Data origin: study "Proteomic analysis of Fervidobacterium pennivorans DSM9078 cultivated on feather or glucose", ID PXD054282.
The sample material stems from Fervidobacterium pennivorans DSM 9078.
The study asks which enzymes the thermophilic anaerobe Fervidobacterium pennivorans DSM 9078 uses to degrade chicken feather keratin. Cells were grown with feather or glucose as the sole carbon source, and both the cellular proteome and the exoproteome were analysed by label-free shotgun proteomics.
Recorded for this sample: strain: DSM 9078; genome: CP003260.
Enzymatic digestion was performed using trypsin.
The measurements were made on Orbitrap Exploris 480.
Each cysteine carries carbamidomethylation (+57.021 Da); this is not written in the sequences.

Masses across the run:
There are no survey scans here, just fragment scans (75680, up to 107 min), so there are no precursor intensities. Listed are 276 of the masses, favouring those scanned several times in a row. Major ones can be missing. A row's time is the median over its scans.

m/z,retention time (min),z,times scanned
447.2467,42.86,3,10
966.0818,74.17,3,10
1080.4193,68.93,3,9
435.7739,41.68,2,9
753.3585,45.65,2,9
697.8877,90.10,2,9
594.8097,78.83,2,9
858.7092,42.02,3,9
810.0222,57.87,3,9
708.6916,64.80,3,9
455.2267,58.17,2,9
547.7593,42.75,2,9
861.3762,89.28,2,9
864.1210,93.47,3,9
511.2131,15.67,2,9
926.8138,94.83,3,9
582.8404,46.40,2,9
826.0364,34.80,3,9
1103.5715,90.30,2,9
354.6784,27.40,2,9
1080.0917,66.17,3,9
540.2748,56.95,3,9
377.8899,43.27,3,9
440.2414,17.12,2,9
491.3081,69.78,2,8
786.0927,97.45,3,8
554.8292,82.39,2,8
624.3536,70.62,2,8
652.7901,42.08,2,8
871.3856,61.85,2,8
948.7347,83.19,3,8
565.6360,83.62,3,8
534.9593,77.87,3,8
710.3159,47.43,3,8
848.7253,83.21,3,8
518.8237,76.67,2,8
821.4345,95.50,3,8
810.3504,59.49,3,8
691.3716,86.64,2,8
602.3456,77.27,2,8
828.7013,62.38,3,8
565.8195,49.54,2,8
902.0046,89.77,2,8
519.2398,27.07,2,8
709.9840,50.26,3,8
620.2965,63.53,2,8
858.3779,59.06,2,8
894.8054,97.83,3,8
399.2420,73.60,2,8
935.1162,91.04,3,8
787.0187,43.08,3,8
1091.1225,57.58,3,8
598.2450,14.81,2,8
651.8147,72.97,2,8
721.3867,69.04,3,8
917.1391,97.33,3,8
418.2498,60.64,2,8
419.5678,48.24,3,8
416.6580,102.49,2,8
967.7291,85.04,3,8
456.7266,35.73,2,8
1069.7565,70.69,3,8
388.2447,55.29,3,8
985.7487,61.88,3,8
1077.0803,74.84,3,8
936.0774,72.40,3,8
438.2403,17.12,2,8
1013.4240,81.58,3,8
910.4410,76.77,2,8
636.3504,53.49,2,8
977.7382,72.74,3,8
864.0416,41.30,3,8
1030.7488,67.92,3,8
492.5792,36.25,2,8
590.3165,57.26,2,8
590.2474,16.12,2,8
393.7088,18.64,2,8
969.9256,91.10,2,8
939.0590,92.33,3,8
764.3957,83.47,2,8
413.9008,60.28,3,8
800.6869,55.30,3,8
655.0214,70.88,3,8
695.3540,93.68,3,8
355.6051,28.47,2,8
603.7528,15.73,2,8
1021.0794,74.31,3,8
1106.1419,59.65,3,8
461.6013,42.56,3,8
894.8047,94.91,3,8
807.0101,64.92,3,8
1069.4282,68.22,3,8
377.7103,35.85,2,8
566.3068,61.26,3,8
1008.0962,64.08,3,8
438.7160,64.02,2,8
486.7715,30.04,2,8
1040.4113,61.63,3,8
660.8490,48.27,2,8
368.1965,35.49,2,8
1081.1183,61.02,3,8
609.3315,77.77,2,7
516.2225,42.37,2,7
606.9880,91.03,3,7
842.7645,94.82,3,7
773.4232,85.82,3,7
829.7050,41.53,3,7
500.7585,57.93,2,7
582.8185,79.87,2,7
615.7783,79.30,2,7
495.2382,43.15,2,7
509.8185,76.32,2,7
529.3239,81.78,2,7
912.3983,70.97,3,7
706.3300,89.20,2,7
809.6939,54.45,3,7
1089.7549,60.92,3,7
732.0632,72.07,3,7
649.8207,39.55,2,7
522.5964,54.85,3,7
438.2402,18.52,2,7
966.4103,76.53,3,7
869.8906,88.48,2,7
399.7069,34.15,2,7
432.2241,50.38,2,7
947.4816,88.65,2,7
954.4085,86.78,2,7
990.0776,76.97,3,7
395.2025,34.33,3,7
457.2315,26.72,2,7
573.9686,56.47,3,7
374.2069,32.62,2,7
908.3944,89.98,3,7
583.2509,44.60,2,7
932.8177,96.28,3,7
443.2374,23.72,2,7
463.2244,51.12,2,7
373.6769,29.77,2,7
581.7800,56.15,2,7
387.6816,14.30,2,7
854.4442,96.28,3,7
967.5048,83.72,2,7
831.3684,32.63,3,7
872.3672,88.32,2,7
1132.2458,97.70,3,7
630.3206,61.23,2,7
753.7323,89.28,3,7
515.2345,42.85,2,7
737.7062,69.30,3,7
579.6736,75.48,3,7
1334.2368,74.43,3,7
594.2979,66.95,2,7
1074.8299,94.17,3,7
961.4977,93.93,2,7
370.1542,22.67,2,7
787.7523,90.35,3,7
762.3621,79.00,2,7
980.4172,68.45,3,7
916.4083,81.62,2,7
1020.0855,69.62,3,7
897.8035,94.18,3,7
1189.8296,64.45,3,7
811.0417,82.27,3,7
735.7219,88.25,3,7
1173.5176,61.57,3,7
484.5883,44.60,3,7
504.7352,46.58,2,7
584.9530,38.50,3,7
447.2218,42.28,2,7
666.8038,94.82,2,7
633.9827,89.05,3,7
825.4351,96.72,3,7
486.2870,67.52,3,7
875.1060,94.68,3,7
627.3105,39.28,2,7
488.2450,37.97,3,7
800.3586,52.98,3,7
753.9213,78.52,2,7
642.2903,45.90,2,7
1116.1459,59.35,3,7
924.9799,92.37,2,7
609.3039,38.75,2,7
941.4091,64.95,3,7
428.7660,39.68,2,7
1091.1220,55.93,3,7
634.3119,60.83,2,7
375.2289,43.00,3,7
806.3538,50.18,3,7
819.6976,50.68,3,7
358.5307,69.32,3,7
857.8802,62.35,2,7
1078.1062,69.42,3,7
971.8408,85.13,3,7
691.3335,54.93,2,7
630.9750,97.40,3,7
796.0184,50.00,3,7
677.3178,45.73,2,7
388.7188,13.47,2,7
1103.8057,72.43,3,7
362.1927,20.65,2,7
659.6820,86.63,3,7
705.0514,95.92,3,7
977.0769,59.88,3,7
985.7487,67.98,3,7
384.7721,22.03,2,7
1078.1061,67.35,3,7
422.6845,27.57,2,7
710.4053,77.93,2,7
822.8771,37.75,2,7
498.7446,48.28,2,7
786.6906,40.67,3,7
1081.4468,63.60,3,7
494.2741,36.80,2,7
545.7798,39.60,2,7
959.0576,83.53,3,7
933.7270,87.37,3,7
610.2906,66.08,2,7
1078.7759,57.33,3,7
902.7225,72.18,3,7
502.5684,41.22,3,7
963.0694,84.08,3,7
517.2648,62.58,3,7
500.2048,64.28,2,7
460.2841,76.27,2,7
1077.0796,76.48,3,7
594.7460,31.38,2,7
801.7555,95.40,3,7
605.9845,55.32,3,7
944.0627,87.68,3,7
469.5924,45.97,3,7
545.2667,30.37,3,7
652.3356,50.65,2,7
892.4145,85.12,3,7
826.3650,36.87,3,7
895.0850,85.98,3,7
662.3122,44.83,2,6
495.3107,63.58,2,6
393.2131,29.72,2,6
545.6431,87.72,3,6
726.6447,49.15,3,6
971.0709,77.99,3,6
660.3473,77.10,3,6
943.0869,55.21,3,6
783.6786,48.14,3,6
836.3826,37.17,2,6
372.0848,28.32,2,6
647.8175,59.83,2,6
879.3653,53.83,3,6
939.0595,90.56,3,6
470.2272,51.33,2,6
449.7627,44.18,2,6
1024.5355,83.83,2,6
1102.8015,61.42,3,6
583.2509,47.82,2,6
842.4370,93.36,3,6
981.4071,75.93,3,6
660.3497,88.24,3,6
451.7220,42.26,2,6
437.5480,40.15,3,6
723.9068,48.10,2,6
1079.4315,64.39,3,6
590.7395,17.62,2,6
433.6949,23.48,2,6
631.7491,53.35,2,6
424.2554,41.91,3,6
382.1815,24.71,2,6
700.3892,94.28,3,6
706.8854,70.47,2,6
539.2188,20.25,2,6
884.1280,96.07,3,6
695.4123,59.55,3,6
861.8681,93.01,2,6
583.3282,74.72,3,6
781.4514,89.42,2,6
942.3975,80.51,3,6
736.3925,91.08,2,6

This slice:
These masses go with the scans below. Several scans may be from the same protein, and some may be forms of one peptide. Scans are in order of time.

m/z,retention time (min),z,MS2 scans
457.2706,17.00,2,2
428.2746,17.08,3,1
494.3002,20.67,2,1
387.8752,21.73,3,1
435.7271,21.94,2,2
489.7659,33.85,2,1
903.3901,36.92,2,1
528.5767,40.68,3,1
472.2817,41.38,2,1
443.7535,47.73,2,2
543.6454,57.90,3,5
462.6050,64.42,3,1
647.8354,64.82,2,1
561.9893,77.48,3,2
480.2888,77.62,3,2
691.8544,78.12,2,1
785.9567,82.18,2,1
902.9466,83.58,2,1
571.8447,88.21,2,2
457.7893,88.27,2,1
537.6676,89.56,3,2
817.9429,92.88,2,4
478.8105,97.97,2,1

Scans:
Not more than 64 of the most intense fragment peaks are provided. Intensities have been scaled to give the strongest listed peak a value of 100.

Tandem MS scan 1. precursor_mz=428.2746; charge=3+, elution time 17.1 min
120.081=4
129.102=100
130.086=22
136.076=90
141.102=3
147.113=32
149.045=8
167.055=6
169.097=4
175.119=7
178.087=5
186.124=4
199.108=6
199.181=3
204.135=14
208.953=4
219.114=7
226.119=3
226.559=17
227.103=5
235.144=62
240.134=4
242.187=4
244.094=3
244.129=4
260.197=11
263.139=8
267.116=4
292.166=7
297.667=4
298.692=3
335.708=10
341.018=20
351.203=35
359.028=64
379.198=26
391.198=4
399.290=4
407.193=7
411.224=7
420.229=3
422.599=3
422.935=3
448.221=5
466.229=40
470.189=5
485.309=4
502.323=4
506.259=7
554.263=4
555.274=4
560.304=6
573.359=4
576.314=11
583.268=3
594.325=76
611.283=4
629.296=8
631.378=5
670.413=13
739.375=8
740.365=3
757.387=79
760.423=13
Best match: KKVEKPALEIK
Confidence: almost certain
Competing matches: none
Assigned peaks: 147.113 is y1; 260.197 is y2; 502.323 is y4; 573.359 is y5; 670.413 is y6; 335.708 is y6++; 129.102 is b2++; 485.309 is b4; 130.086 is y1-NH3; 242.187 is y2-H2O; 298.692 is b5-NH3++; 422.599 is precursor-NH3+++; 411.224 is int PALE; 422.935 is precursor-NH3+++ 13C
Looks chimeric with: VYKDFGK (2+), giving 204.135 is y2; 263.139 is b2; 351.203 is y3; 466.229 is y4; 506.259 is b4; 594.325 is y5; 757.387 is y6

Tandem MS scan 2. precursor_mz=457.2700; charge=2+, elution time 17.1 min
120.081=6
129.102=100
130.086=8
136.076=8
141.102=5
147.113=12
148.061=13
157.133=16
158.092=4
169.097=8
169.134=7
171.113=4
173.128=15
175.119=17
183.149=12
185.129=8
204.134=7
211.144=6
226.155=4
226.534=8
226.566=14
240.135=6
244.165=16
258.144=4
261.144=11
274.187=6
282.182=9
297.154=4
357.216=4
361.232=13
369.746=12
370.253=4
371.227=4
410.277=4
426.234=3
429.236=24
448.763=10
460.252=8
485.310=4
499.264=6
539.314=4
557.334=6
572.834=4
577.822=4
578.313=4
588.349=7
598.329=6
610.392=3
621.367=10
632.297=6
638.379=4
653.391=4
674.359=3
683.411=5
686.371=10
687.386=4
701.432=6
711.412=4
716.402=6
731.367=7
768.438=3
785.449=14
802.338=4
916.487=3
Best match: KVEKPALE
Confidence: almost certain
Competing matches: none
Assigned peaks: 148.061 is y1; 261.144 is y2; 429.236 is y4; 557.334 is y5; 686.371 is y6; 785.449 is y7; 357.216 is b3; 485.310 is b4; 653.391 is b6; 539.314 is y5-H2O; 211.144 is b2-NH3; 448.763 is precursor-NH3++

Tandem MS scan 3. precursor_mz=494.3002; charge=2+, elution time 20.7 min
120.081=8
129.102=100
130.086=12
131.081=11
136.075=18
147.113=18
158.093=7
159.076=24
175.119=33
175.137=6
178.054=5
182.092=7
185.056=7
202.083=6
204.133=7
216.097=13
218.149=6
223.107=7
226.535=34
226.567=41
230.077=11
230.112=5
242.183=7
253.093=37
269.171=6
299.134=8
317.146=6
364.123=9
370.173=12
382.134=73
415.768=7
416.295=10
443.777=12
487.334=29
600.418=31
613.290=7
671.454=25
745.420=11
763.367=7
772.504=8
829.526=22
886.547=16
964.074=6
Best match: TGGTALALKR
Confidence: almost certain
Competing matches: none
Assigned peaks: 175.119 is y1; 416.295 is y3; 487.334 is y4; 600.418 is y5; 671.454 is y6; 772.504 is y7; 829.526 is y8; 886.547 is y9; 443.777 is y9++; 159.076 is b2; 216.097 is b3; 317.146 is b4; 158.093 is y1-NH3; 299.134 is b4-H2O; 370.173 is b5-H2O; 131.081 is a2; 230.112 is int GTA

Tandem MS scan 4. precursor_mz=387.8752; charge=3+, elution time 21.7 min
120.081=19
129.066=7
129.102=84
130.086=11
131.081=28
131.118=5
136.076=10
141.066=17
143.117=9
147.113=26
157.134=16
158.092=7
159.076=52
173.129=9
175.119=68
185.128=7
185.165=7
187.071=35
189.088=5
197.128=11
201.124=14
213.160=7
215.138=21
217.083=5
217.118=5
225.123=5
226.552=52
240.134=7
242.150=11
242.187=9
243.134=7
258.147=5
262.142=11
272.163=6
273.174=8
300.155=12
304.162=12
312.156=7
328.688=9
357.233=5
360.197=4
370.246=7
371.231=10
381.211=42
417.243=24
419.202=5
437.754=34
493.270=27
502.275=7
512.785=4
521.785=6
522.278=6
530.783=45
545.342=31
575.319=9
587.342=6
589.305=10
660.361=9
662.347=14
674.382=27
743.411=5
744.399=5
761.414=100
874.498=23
Best match: TGEISEKLER
Confidence: almost certain
Competing matches: none
Assigned peaks: 175.119 is y1; 304.162 is y2; 417.243 is y3; 545.342 is y4; 273.174 is y4++; 674.382 is y5; 761.414 is y6; 381.211 is y6++; 874.498 is y7; 437.754 is y7++; 502.275 is y8++; 530.783 is y9++; 159.076 is b2; 158.092 is y1-NH3; 328.688 is y5-H2O++; 743.411 is y6-H2O; 493.270 is y8-H2O++; 521.785 is y9-H2O++; 522.278 is y9-NH3++; 141.066 is b2-H2O; 131.081 is a2; 173.129 is int IS-CO; 187.071 is int GE; 189.088 is int SE-CO; 201.124 is int IS; 215.138 is int EI-CO; 217.083 is int SE; 225.123 is int EI-H2O; 240.134 is int EK-H2O; 242.187 is int KL; 243.134 is int EI; 258.147 is int EK; 300.155 is int GEI; 371.231 is int EKL

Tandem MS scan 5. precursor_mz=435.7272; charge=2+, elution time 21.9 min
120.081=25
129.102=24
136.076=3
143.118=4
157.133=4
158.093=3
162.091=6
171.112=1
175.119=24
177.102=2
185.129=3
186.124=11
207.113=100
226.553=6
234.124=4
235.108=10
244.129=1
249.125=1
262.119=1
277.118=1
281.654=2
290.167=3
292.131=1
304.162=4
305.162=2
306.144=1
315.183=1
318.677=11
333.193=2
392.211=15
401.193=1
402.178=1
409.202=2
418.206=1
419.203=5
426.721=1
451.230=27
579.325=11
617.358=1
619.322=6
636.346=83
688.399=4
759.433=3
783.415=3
Best match: SFGKFER
Confidence: almost certain
Competing matches: none
Assigned peaks: 175.119 is y1; 304.162 is y2; 451.230 is y3; 579.325 is y4; 290.167 is y4++; 636.346 is y5; 318.677 is y5++; 783.415 is y6; 392.211 is y6++; 235.108 is b2; 292.131 is b3; 158.093 is y1-NH3; 281.654 is y4-NH3++; 619.322 is y5-NH3; 207.113 is a2; 426.721 is precursor-H2O++; 186.124 is int GK; 249.125 is int FE-CO; 277.118 is int FE; 333.193 is int FGK; 120.081 is immonium F

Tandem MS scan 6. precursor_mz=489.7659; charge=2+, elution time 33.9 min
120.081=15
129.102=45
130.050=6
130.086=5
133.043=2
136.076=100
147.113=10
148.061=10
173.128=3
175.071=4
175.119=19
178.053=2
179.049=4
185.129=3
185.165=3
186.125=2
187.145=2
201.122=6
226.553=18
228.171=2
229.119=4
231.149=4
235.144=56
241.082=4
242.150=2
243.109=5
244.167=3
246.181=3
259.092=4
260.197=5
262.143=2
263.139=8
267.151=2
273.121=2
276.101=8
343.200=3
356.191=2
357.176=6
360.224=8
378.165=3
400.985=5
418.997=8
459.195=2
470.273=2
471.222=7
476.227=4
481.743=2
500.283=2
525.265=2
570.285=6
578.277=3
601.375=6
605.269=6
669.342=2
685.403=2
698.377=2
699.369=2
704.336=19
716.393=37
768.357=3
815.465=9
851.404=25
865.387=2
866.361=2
Best match: YVDIQNVK
Confidence: almost certain
Competing matches: none
Assigned peaks: 147.113 is y1; 246.181 is y2; 360.224 is y3; 601.375 is y5; 716.393 is y6; 815.465 is y7; 263.139 is b2; 378.165 is b3; 129.102 is y1-H2O; 130.086 is y1-NH3; 228.171 is y2-H2O; 343.200 is y3-NH3; 470.273 is y4-H2O; 698.377 is y6-H2O; 699.369 is y6-NH3; 235.144 is a2; 201.122 is int DI-CO; 229.119 is int DI; 242.150 is int IQ; 243.109 is int QN; 356.191 is int IQN; 357.176 is int DIQ; 471.222 is int DIQN; 136.076 is immonium Y

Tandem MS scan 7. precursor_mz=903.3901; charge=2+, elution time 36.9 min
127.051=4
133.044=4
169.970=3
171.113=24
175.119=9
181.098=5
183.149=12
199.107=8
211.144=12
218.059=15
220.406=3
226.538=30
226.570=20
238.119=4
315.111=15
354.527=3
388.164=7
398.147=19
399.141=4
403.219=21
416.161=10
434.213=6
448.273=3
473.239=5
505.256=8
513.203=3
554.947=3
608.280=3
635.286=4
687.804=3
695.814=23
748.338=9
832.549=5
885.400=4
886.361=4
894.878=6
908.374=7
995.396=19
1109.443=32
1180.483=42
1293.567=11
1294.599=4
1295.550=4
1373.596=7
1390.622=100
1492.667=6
Best match: unknown

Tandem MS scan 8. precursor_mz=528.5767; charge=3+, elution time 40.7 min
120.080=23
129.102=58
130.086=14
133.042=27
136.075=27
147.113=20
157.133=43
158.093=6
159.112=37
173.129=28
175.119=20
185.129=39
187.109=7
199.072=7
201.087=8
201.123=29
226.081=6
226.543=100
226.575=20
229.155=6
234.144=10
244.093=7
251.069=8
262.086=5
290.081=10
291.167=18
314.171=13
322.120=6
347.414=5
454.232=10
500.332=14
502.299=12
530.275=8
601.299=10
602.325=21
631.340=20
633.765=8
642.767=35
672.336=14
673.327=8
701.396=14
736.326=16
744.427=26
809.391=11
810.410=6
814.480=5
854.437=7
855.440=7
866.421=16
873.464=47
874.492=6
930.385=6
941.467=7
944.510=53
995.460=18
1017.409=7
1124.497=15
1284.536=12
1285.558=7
Best match: ISVCEEGHAFYGSK
Confidence: almost certain
Competing matches: none
Assigned peaks: 147.113 is y1; 234.144 is y2; 291.167 is y3; 454.232 is y4; 601.299 is y5; 672.336 is y6; 809.391 is y7; 866.421 is y8; 995.460 is y9; 1124.497 is y10; 1284.536 is y11; 642.767 is y11++; 201.123 is b2; 129.102 is y1-H2O; 130.086 is y1-NH3; 633.765 is y11-H2O++; 173.129 is a2; 120.080 is immonium F; 133.042 is immonium C(cam); 136.075 is immonium Y

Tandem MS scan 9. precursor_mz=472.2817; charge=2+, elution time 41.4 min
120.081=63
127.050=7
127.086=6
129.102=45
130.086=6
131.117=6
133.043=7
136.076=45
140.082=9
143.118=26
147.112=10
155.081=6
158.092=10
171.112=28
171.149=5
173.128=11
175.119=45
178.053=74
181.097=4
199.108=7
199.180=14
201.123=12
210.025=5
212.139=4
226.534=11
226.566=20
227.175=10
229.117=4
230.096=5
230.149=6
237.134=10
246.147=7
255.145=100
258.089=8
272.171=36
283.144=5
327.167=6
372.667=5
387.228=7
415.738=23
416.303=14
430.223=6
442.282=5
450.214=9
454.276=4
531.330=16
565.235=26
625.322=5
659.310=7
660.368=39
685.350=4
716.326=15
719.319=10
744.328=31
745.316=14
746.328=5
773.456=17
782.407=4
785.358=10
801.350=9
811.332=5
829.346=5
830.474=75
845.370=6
Best match: IGLEDLKR
Confidence: almost certain
Competing matches: none
Assigned peaks: 175.119 is y1; 416.303 is y3; 531.330 is y4; 660.368 is y5; 773.456 is y6; 387.228 is y6++; 830.474 is y7; 415.738 is y7++; 171.112 is b2; 158.092 is y1-NH3; 143.118 is a2

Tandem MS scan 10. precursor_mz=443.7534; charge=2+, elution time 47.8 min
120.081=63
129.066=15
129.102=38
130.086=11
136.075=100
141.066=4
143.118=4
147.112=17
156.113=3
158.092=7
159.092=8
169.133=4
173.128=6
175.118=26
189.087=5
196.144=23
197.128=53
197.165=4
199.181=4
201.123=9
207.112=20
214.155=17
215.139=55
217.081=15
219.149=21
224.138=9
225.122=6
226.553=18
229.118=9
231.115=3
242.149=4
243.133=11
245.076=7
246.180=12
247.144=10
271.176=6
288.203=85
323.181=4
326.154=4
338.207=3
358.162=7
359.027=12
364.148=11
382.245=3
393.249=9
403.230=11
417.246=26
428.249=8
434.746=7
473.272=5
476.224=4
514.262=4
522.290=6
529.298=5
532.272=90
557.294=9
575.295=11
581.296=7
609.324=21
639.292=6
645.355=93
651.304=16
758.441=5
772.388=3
Best match: QLLDEIR
Confidence: highly likely
Competing matches: none
Assigned peaks: 175.118 is y1; 288.203 is y2; 417.246 is y3; 532.272 is y4; 645.355 is y5; 323.181 is y5++; 758.441 is y6; 242.149 is b2; 158.092 is y1-NH3; 271.176 is y2-NH3; 514.262 is y4-H2O; 224.138 is b2-H2O; 225.122 is b2-NH3; 338.207 is b3-NH3; 581.296 is b5-H2O; 214.155 is a2; 434.746 is precursor-H2O++; 358.162 is int LDE

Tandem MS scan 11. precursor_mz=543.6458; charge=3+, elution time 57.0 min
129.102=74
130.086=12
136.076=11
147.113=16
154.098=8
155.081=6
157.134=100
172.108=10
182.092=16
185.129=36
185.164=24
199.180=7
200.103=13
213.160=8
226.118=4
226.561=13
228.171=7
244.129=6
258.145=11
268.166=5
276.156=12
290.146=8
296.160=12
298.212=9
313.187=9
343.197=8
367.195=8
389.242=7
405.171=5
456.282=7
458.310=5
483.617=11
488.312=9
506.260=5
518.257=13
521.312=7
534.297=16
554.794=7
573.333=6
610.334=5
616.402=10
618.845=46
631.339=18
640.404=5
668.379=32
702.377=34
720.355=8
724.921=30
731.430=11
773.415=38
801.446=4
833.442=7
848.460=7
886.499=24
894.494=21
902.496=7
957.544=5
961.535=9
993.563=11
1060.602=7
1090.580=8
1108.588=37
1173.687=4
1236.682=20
Best match: KDELKITVEDGILR
Confidence: more likely than not
Competing matches: KDELKITVEDGIIR, less likely
These differ only by I and L, which have the same mass.
Assigned peaks (first sequence): 458.310 is y4; 573.333 is y5; 702.377 is y6; 801.446 is y7; 902.496 is y8; 244.129 is b2; 226.118 is b2-H2O

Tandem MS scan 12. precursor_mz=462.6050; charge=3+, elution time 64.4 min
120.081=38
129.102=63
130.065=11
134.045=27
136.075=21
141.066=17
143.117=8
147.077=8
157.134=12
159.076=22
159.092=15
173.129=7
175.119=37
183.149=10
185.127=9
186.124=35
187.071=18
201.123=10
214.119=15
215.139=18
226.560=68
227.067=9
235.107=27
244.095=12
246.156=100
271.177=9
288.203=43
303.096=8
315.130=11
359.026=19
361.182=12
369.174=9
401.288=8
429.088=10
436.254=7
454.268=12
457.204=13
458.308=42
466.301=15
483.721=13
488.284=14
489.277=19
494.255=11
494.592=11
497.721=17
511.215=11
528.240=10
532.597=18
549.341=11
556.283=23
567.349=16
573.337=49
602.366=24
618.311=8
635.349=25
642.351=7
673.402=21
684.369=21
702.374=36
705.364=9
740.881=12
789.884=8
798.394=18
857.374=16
Best match: ELKITVEDGILR
Confidence: almost certain
Competing matches: none
Assigned peaks: 175.119 is y1; 288.203 is y2; 401.288 is y3; 458.308 is y4; 573.337 is y5; 702.374 is y6; 271.177 is y2-NH3; 684.369 is y6-H2O; 466.301 is b4-H2O; 567.349 is b5-H2O; 215.139 is a2

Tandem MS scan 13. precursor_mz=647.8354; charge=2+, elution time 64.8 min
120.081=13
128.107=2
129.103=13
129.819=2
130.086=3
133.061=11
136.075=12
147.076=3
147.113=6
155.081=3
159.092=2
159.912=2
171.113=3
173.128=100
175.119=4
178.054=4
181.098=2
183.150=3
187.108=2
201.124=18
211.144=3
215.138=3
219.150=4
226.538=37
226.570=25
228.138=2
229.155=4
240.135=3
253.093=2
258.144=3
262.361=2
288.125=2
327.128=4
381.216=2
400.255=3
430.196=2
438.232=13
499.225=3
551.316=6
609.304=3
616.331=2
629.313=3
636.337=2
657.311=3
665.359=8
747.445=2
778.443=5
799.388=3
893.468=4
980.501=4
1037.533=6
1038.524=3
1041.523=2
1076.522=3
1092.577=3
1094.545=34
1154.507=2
Best match: SIGGSDLNIGSFK
Confidence: almost certain
Competing matches: none
Assigned peaks: 147.113 is y1; 381.216 is y3; 438.232 is y4; 551.316 is y5; 665.359 is y6; 778.443 is y7; 893.468 is y8; 980.501 is y9; 1037.533 is y10; 1094.545 is y11; 201.124 is b2; 258.144 is b3; 129.103 is y1-H2O; 130.086 is y1-NH3; 1076.522 is y11-H2O; 240.135 is b3-H2O; 173.128 is a2; 171.113 is int IG; 120.081 is immonium F

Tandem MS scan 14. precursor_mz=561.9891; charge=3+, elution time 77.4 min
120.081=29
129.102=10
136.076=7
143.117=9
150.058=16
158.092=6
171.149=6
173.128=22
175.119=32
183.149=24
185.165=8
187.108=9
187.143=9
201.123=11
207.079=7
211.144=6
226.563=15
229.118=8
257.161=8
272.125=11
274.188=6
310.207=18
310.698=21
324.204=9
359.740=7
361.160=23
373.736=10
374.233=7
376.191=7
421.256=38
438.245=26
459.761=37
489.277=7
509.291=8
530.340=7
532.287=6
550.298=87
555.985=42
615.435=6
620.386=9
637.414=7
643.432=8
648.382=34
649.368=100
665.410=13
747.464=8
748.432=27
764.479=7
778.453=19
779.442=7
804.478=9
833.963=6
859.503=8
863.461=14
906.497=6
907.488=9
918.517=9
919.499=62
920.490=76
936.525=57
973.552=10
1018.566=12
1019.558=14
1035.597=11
Best match: QGIRPIVGDVVEFVR
Confidence: almost certain
Competing matches: none
Assigned peaks: 175.119 is y1; 274.188 is y2; 421.256 is y3; 550.298 is y4; 649.368 is y5; 748.432 is y6; 863.461 is y7; 920.490 is y8; 1019.558 is y9; 778.453 is y14++; 665.410 is b6; 764.479 is b7; 936.525 is b9; 1035.597 is b10; 257.161 is y2-NH3; 532.287 is y4-H2O; 438.245 is b4-NH3; 648.382 is b6-NH3; 324.204 is b6-H2O++; 373.736 is b7-H2O++; 374.233 is b7-NH3++; 804.478 is b8-NH3; 918.517 is b9-H2O; 919.499 is b9-NH3; 459.761 is b9-H2O++; 1018.566 is b10-NH3; 509.291 is b10-H2O++; 158.092 is a2; 637.414 is a6; 555.985 is precursor-H2O+++; 183.149 is int PI-CO; 201.123 is int VE-CO; 211.144 is int PI; 229.118 is int VE; 272.125 is int VGD; 120.081 is immonium F

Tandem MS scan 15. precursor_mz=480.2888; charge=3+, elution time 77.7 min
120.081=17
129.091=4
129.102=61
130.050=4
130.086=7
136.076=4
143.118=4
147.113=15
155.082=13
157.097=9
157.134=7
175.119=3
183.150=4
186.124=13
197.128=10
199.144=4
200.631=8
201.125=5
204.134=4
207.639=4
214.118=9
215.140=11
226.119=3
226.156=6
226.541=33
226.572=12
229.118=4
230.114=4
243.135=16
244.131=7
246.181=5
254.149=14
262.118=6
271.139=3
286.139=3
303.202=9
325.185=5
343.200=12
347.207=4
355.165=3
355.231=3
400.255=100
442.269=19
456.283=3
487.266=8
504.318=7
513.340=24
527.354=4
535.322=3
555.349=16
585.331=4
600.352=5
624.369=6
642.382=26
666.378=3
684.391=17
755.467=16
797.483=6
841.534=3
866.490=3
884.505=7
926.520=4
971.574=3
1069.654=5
Best match: DKVVLELEIPGVK
Confidence: almost certain
Competing matches: none
Assigned peaks: 147.113 is y1; 246.181 is y2; 303.202 is y3; 400.255 is y4; 200.631 is y4++; 513.340 is y5; 642.382 is y6; 755.467 is y7; 884.505 is y8; 244.131 is b2; 343.200 is b3; 442.269 is b4; 555.349 is b5; 684.391 is b6; 797.483 is b7; 926.520 is b8; 129.102 is y1-H2O; 130.086 is y1-NH3; 624.369 is y6-H2O; 866.490 is y8-H2O; 226.119 is b2-H2O; 325.185 is b3-H2O; 666.378 is b6-H2O; 527.354 is a5; 155.082 is int PG; 157.097 is int GV; 199.144 is int VV; 215.140 is int LE-CO; 243.135 is int LE; 254.149 is int PGV

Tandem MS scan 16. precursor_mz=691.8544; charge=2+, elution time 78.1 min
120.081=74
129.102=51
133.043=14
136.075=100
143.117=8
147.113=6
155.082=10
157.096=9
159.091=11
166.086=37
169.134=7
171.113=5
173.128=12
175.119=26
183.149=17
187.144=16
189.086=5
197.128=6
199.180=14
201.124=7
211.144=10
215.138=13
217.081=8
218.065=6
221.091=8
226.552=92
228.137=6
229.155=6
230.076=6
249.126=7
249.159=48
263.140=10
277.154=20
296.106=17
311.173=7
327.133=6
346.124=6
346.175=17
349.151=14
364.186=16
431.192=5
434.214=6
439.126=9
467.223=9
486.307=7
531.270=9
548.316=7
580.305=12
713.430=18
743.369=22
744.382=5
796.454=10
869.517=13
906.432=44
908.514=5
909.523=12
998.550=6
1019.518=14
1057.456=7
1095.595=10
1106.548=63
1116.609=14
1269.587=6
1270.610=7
Best match: LYSIYYIYER
Confidence: almost certain
Competing matches: none
Assigned peaks: 175.119 is y1; 467.223 is y3; 580.305 is y4; 743.369 is y5; 906.432 is y6; 1019.518 is y7; 1106.548 is y8; 277.154 is b2; 364.186 is b3; 346.175 is b3-H2O; 249.159 is a2; 136.075 is immonium Y

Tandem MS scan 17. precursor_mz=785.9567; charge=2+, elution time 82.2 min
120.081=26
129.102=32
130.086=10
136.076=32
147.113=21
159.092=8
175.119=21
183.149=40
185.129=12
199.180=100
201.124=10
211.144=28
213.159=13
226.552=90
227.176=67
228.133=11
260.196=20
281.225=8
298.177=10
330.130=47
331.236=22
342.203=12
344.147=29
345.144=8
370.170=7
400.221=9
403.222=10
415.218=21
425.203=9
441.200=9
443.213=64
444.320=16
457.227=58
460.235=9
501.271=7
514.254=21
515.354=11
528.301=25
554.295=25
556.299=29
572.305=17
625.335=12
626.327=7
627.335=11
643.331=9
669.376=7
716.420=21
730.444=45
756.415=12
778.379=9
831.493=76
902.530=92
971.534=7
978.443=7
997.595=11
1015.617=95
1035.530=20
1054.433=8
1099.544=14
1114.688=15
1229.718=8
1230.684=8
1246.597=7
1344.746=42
Best match: IIDDVLATGGTALALK
Confidence: almost certain
Competing matches: none
Assigned peaks: 147.113 is y1; 260.196 is y2; 331.236 is y3; 444.320 is y4; 515.354 is y5; 730.444 is y8; 831.493 is y9; 902.530 is y10; 1015.617 is y11; 1114.688 is y12; 1229.718 is y13; 1344.746 is y14; 227.176 is b2; 342.203 is b3; 457.227 is b4; 556.299 is b5; 669.376 is b6; 129.102 is y1-H2O; 130.086 is y1-NH3; 997.595 is y11-H2O; 199.180 is a2; 528.301 is a5; 185.129 is int LA; 213.159 is int VL; 330.130 is int DDV; 344.147 is int IDD; 443.213 is int IDDV

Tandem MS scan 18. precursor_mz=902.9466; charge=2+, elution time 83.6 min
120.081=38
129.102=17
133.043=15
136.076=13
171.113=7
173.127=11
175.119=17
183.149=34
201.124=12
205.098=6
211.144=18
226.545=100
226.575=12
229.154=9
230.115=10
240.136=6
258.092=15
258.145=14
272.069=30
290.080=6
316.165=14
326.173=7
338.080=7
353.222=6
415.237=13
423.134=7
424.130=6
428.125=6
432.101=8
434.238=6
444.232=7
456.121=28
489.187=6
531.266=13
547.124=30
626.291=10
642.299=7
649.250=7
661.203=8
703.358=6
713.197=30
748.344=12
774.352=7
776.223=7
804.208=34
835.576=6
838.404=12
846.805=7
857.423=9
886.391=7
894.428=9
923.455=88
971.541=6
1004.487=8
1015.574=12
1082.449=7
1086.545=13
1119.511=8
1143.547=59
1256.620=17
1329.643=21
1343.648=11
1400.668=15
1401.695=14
Best match: no reliable match

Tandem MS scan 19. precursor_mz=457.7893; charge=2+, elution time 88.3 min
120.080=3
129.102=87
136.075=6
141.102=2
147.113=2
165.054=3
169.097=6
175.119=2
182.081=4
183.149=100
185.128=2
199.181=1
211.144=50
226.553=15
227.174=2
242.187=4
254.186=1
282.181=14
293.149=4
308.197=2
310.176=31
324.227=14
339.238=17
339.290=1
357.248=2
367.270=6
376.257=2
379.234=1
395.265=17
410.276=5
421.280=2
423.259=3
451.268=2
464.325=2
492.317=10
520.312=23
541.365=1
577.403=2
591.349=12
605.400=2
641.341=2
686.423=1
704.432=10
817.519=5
Best match: PIIAPIKY
Confidence: almost certain
Competing matches: none
Assigned peaks: 182.081 is y1; 310.176 is y2; 423.259 is y3; 520.312 is y4; 591.349 is y5; 704.432 is y6; 817.519 is y7; 211.144 is b2; 324.227 is b3; 395.265 is b4; 492.317 is b5; 605.400 is b6; 293.149 is y2-NH3; 183.149 is a2; 367.270 is a4; 464.325 is a5; 577.403 is a6; 141.102 is int AP-CO; 169.097 is int AP; 185.128 is int IA; 199.181 is int II-CO; 227.174 is int II; 242.187 is int IK; 282.181 is int IAP; 339.238 is int PIK; 410.276 is int APIK; 136.075 is immonium Y

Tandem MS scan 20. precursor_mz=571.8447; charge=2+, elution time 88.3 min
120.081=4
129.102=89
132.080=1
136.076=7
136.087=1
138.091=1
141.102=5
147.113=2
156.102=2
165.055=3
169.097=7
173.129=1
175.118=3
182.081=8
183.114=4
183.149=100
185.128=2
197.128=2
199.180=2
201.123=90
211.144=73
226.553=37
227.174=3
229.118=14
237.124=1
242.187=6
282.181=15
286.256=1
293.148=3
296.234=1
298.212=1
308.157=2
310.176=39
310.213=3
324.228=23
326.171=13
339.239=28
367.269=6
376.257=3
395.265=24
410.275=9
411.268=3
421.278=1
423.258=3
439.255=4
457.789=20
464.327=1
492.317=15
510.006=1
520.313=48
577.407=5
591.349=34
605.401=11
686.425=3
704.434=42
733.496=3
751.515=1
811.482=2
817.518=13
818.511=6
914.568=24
Compared with scan 19, the neutral mass is about 228.11 Da heavier. Shared peaks include scan 19's y1, y2, y3, y4, y5, y6 and y7. Shifted by that mass: scan 19's b2 to 439.255 (b4 here).
Best match: DLPIIAPIKY
Confidence: almost certain
Competing matches: none
Assigned peaks: 182.081 is y1; 310.176 is y2; 423.258 is y3; 520.313 is y4; 591.349 is y5; 704.434 is y6; 817.518 is y7; 914.568 is y8; 457.789 is y8++; 229.118 is b2; 326.171 is b3; 439.255 is b4; 293.148 is y2-NH3; 308.157 is b3-H2O; 201.123 is a2; 141.102 is int AP-CO; 169.097 is int AP; 183.149 is int LP-CO; 185.128 is int IA; 199.180 is int II-CO; 211.144 is int LP; 227.174 is int II; 242.187 is int IK; 282.181 is int IAP; 298.212 is int IIA; 324.228 is int LPI; 339.239 is int PIK; 395.265 is int PIIA; 410.275 is int APIK; 492.317 is int PIIAP; 605.401 is int PIIAPI; 136.076 is immonium Y

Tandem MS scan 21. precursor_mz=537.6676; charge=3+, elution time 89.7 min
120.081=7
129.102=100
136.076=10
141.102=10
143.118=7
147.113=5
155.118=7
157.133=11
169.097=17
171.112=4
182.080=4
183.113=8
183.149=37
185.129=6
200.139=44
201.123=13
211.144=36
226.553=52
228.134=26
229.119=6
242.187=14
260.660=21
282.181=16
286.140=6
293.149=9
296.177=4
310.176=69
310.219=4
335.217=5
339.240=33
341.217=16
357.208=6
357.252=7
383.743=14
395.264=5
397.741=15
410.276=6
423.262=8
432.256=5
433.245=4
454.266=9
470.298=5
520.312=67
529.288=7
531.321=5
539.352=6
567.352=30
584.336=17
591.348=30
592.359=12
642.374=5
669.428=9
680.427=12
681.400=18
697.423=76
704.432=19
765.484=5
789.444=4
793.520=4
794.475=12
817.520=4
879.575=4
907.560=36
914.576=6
Relative to scan 20, this peptide measures about 468.31 Da heavier. Shared peaks include scan 20's y1, y2, y3, y4, y5, y6, y7 and y8. Moved by the same mass: that scan's b2 to 697.423 (b6 here), b3 to 794.475 (b7 here), b4 to 907.560 (b8 here).
Best match: NLLKDLPIIAPIKY
Confidence: almost certain
Competing matches: none
Assigned peaks: 182.080 is y1; 310.176 is y2; 423.262 is y3; 520.312 is y4; 260.660 is y4++; 591.348 is y5; 296.177 is y5++; 704.432 is y6; 817.520 is y7; 914.576 is y8; 228.134 is b2; 341.217 is b3; 584.336 is b5; 697.423 is b6; 794.475 is b7; 397.741 is b7++; 907.560 is b8; 293.149 is y2-NH3; 200.139 is a2; 669.428 is a6; 141.102 is int AP-CO; 157.133 is int IA-CO; 169.097 is int AP; 183.149 is int LP-CO; 185.129 is int IA; 201.123 is int DL-CO; 211.144 is int LP; 229.119 is int DL; 242.187 is int LK; 282.181 is int IAP; 339.240 is int PIK; 395.264 is int PIIA; 410.276 is int APIK; 454.266 is int KDLP; 470.298 is int LLKD; 136.076 is immonium Y
Looks chimeric with: GLDFLWAPR (2+), giving 171.112 is b2; 286.140 is b3; 529.288 is y4; 642.374 is y5; 789.444 is y6

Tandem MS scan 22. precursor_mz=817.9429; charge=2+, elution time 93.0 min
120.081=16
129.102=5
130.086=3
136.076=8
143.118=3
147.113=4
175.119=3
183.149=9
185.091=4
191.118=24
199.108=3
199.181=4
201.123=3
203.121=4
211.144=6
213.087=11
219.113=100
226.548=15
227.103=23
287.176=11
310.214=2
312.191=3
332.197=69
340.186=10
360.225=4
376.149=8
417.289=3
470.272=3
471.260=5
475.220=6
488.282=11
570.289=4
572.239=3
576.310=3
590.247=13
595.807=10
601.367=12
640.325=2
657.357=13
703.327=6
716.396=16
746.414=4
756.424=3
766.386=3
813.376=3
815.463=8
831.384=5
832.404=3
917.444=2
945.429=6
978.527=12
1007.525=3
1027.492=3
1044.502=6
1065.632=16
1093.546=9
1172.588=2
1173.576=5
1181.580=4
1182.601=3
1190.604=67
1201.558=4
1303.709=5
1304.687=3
Compared with scan 6, the neutral mass is about 656.35 Da heavier. Recurring here: scan 6's y1, y3, y5, y6 and y7.
Best match: AFLLPDYVDIQNVK
Confidence: almost certain
Competing matches: none
Assigned peaks: 147.113 is y1; 360.225 is y3; 488.282 is y4; 601.367 is y5; 716.396 is y6; 815.463 is y7; 978.527 is y8; 1093.546 is y9; 1190.604 is y10; 595.807 is y10++; 219.113 is b2; 332.197 is b3; 657.357 is b6; 129.102 is y1-H2O; 130.086 is y1-NH3; 470.272 is y4-H2O; 471.260 is y4-NH3; 1172.588 is y10-H2O; 1173.576 is y10-NH3; 191.118 is a2; 183.149 is int LP-CO; 185.091 is int PD-CO; 211.144 is int LP; 213.087 is int PD; 376.149 is int PDY; 475.220 is int PDYV; 590.247 is int PDYVD; 703.327 is int PDYVDI; 120.081 is immonium F; 136.076 is immonium Y

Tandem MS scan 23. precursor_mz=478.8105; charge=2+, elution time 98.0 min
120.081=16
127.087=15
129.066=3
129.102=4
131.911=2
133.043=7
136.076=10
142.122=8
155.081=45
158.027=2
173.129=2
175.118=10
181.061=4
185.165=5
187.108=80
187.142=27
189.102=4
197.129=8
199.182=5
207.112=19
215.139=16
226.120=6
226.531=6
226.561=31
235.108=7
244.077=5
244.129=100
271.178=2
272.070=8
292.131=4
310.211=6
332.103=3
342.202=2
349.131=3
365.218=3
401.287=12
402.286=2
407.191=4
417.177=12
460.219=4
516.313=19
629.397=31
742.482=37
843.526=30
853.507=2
Best match: ITILDILR
Confidence: almost certain
Competing matches: none
Assigned peaks: 175.118 is y1; 401.287 is y3; 516.313 is y4; 629.397 is y5; 742.482 is y6; 843.526 is y7; 215.139 is b2; 271.178 is y2-NH3; 197.129 is b2-H2O; 310.211 is b3-H2O; 187.142 is a2; 342.202 is int ILD

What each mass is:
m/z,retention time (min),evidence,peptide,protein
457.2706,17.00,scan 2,KVEKPALE,Molecular chaperone (Small heat shock protein) (H9UAD8)
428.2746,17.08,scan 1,KKVEKPALEIK,Molecular chaperone (Small heat shock protein) (H9UAD8)
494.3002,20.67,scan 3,TGGTALALKR,apt
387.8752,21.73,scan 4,TGEISEKLER,rsgA
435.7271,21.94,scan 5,SFGKFER,Molecular chaperone (Small heat shock protein) (H9UAD8)
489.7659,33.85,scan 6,YVDIQNVK,Molecular chaperone (Small heat shock protein) (H9UAD8)
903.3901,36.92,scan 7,not assigned,-
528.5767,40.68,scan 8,ISVCEEGHAFYGSK,Anaerobic ribonucleoside-triphosphate reductase (H9UDG7)
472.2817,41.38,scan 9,IGLEDLKR,rsgA
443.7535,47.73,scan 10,QLLDEIR,Anaerobic ribonucleoside-triphosphate reductase (H9UDG7)
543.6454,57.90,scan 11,KDELKITVEDGILR (I or L uncertain),Molecular chaperone (Small heat shock protein) (H9UAD8)
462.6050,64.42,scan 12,ELKITVEDGILR,Molecular chaperone (Small heat shock protein) (H9UAD8)
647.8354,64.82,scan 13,SIGGSDLNIGSFK,Anaerobic ribonucleoside-triphosphate reductase (H9UDG7)
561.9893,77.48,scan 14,QGIRPIVGDVVEFVR,rsgA
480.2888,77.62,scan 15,DKVVLELEIPGVK,Molecular chaperone (Small heat shock protein) (H9UAD8)
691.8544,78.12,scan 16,LYSIYYIYER,Anaerobic ribonucleoside-triphosphate reductase (H9UDG7)
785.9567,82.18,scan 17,IIDDVLATGGTALALK,apt
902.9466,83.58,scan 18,not assigned,-
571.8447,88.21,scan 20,DLPIIAPIKY,apt
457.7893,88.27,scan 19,PIIAPIKY,apt
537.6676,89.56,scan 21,NLLKDLPIIAPIKY,apt
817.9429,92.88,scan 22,AFLLPDYVDIQNVK,Molecular chaperone (Small heat shock protein) (H9UAD8)
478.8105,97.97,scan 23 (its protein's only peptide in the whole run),ITILDILR,Sugar phosphate permease (H9UE93) (rests on one peptide)

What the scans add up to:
- Scans 1, 2, 5, 6, 11, 12, 15 and 22: 8 peptides of Molecular chaperone (Small heat shock protein) (Ferpe_0340, H9UAD8). These scans cover residues 47-73, 95-115 and 130-140 of its 142 residues.
- Scans 3, 17, 19, 20 and 21: 5 peptides of Adenine phosphoribosyltransferase (apt, H9UDI3). These scans cover residues 116-132 and 157-170 of its 170 residues.
- Scans 4, 9 and 14: 3 peptides of Small ribosomal subunit biogenesis GTPase RsgA (rsgA, H9UEP7). These scans cover residues 40-54, 150-157 and 189-198 of its 295 residues.
- Scans 8, 10, 13 and 16: 4 peptides of Anaerobic ribonucleoside-triphosphate reductase (Ferpe_1491, H9UDG7). These scans cover residues 82-91, 356-368, 469-475 and 586-599 of its 641 residues.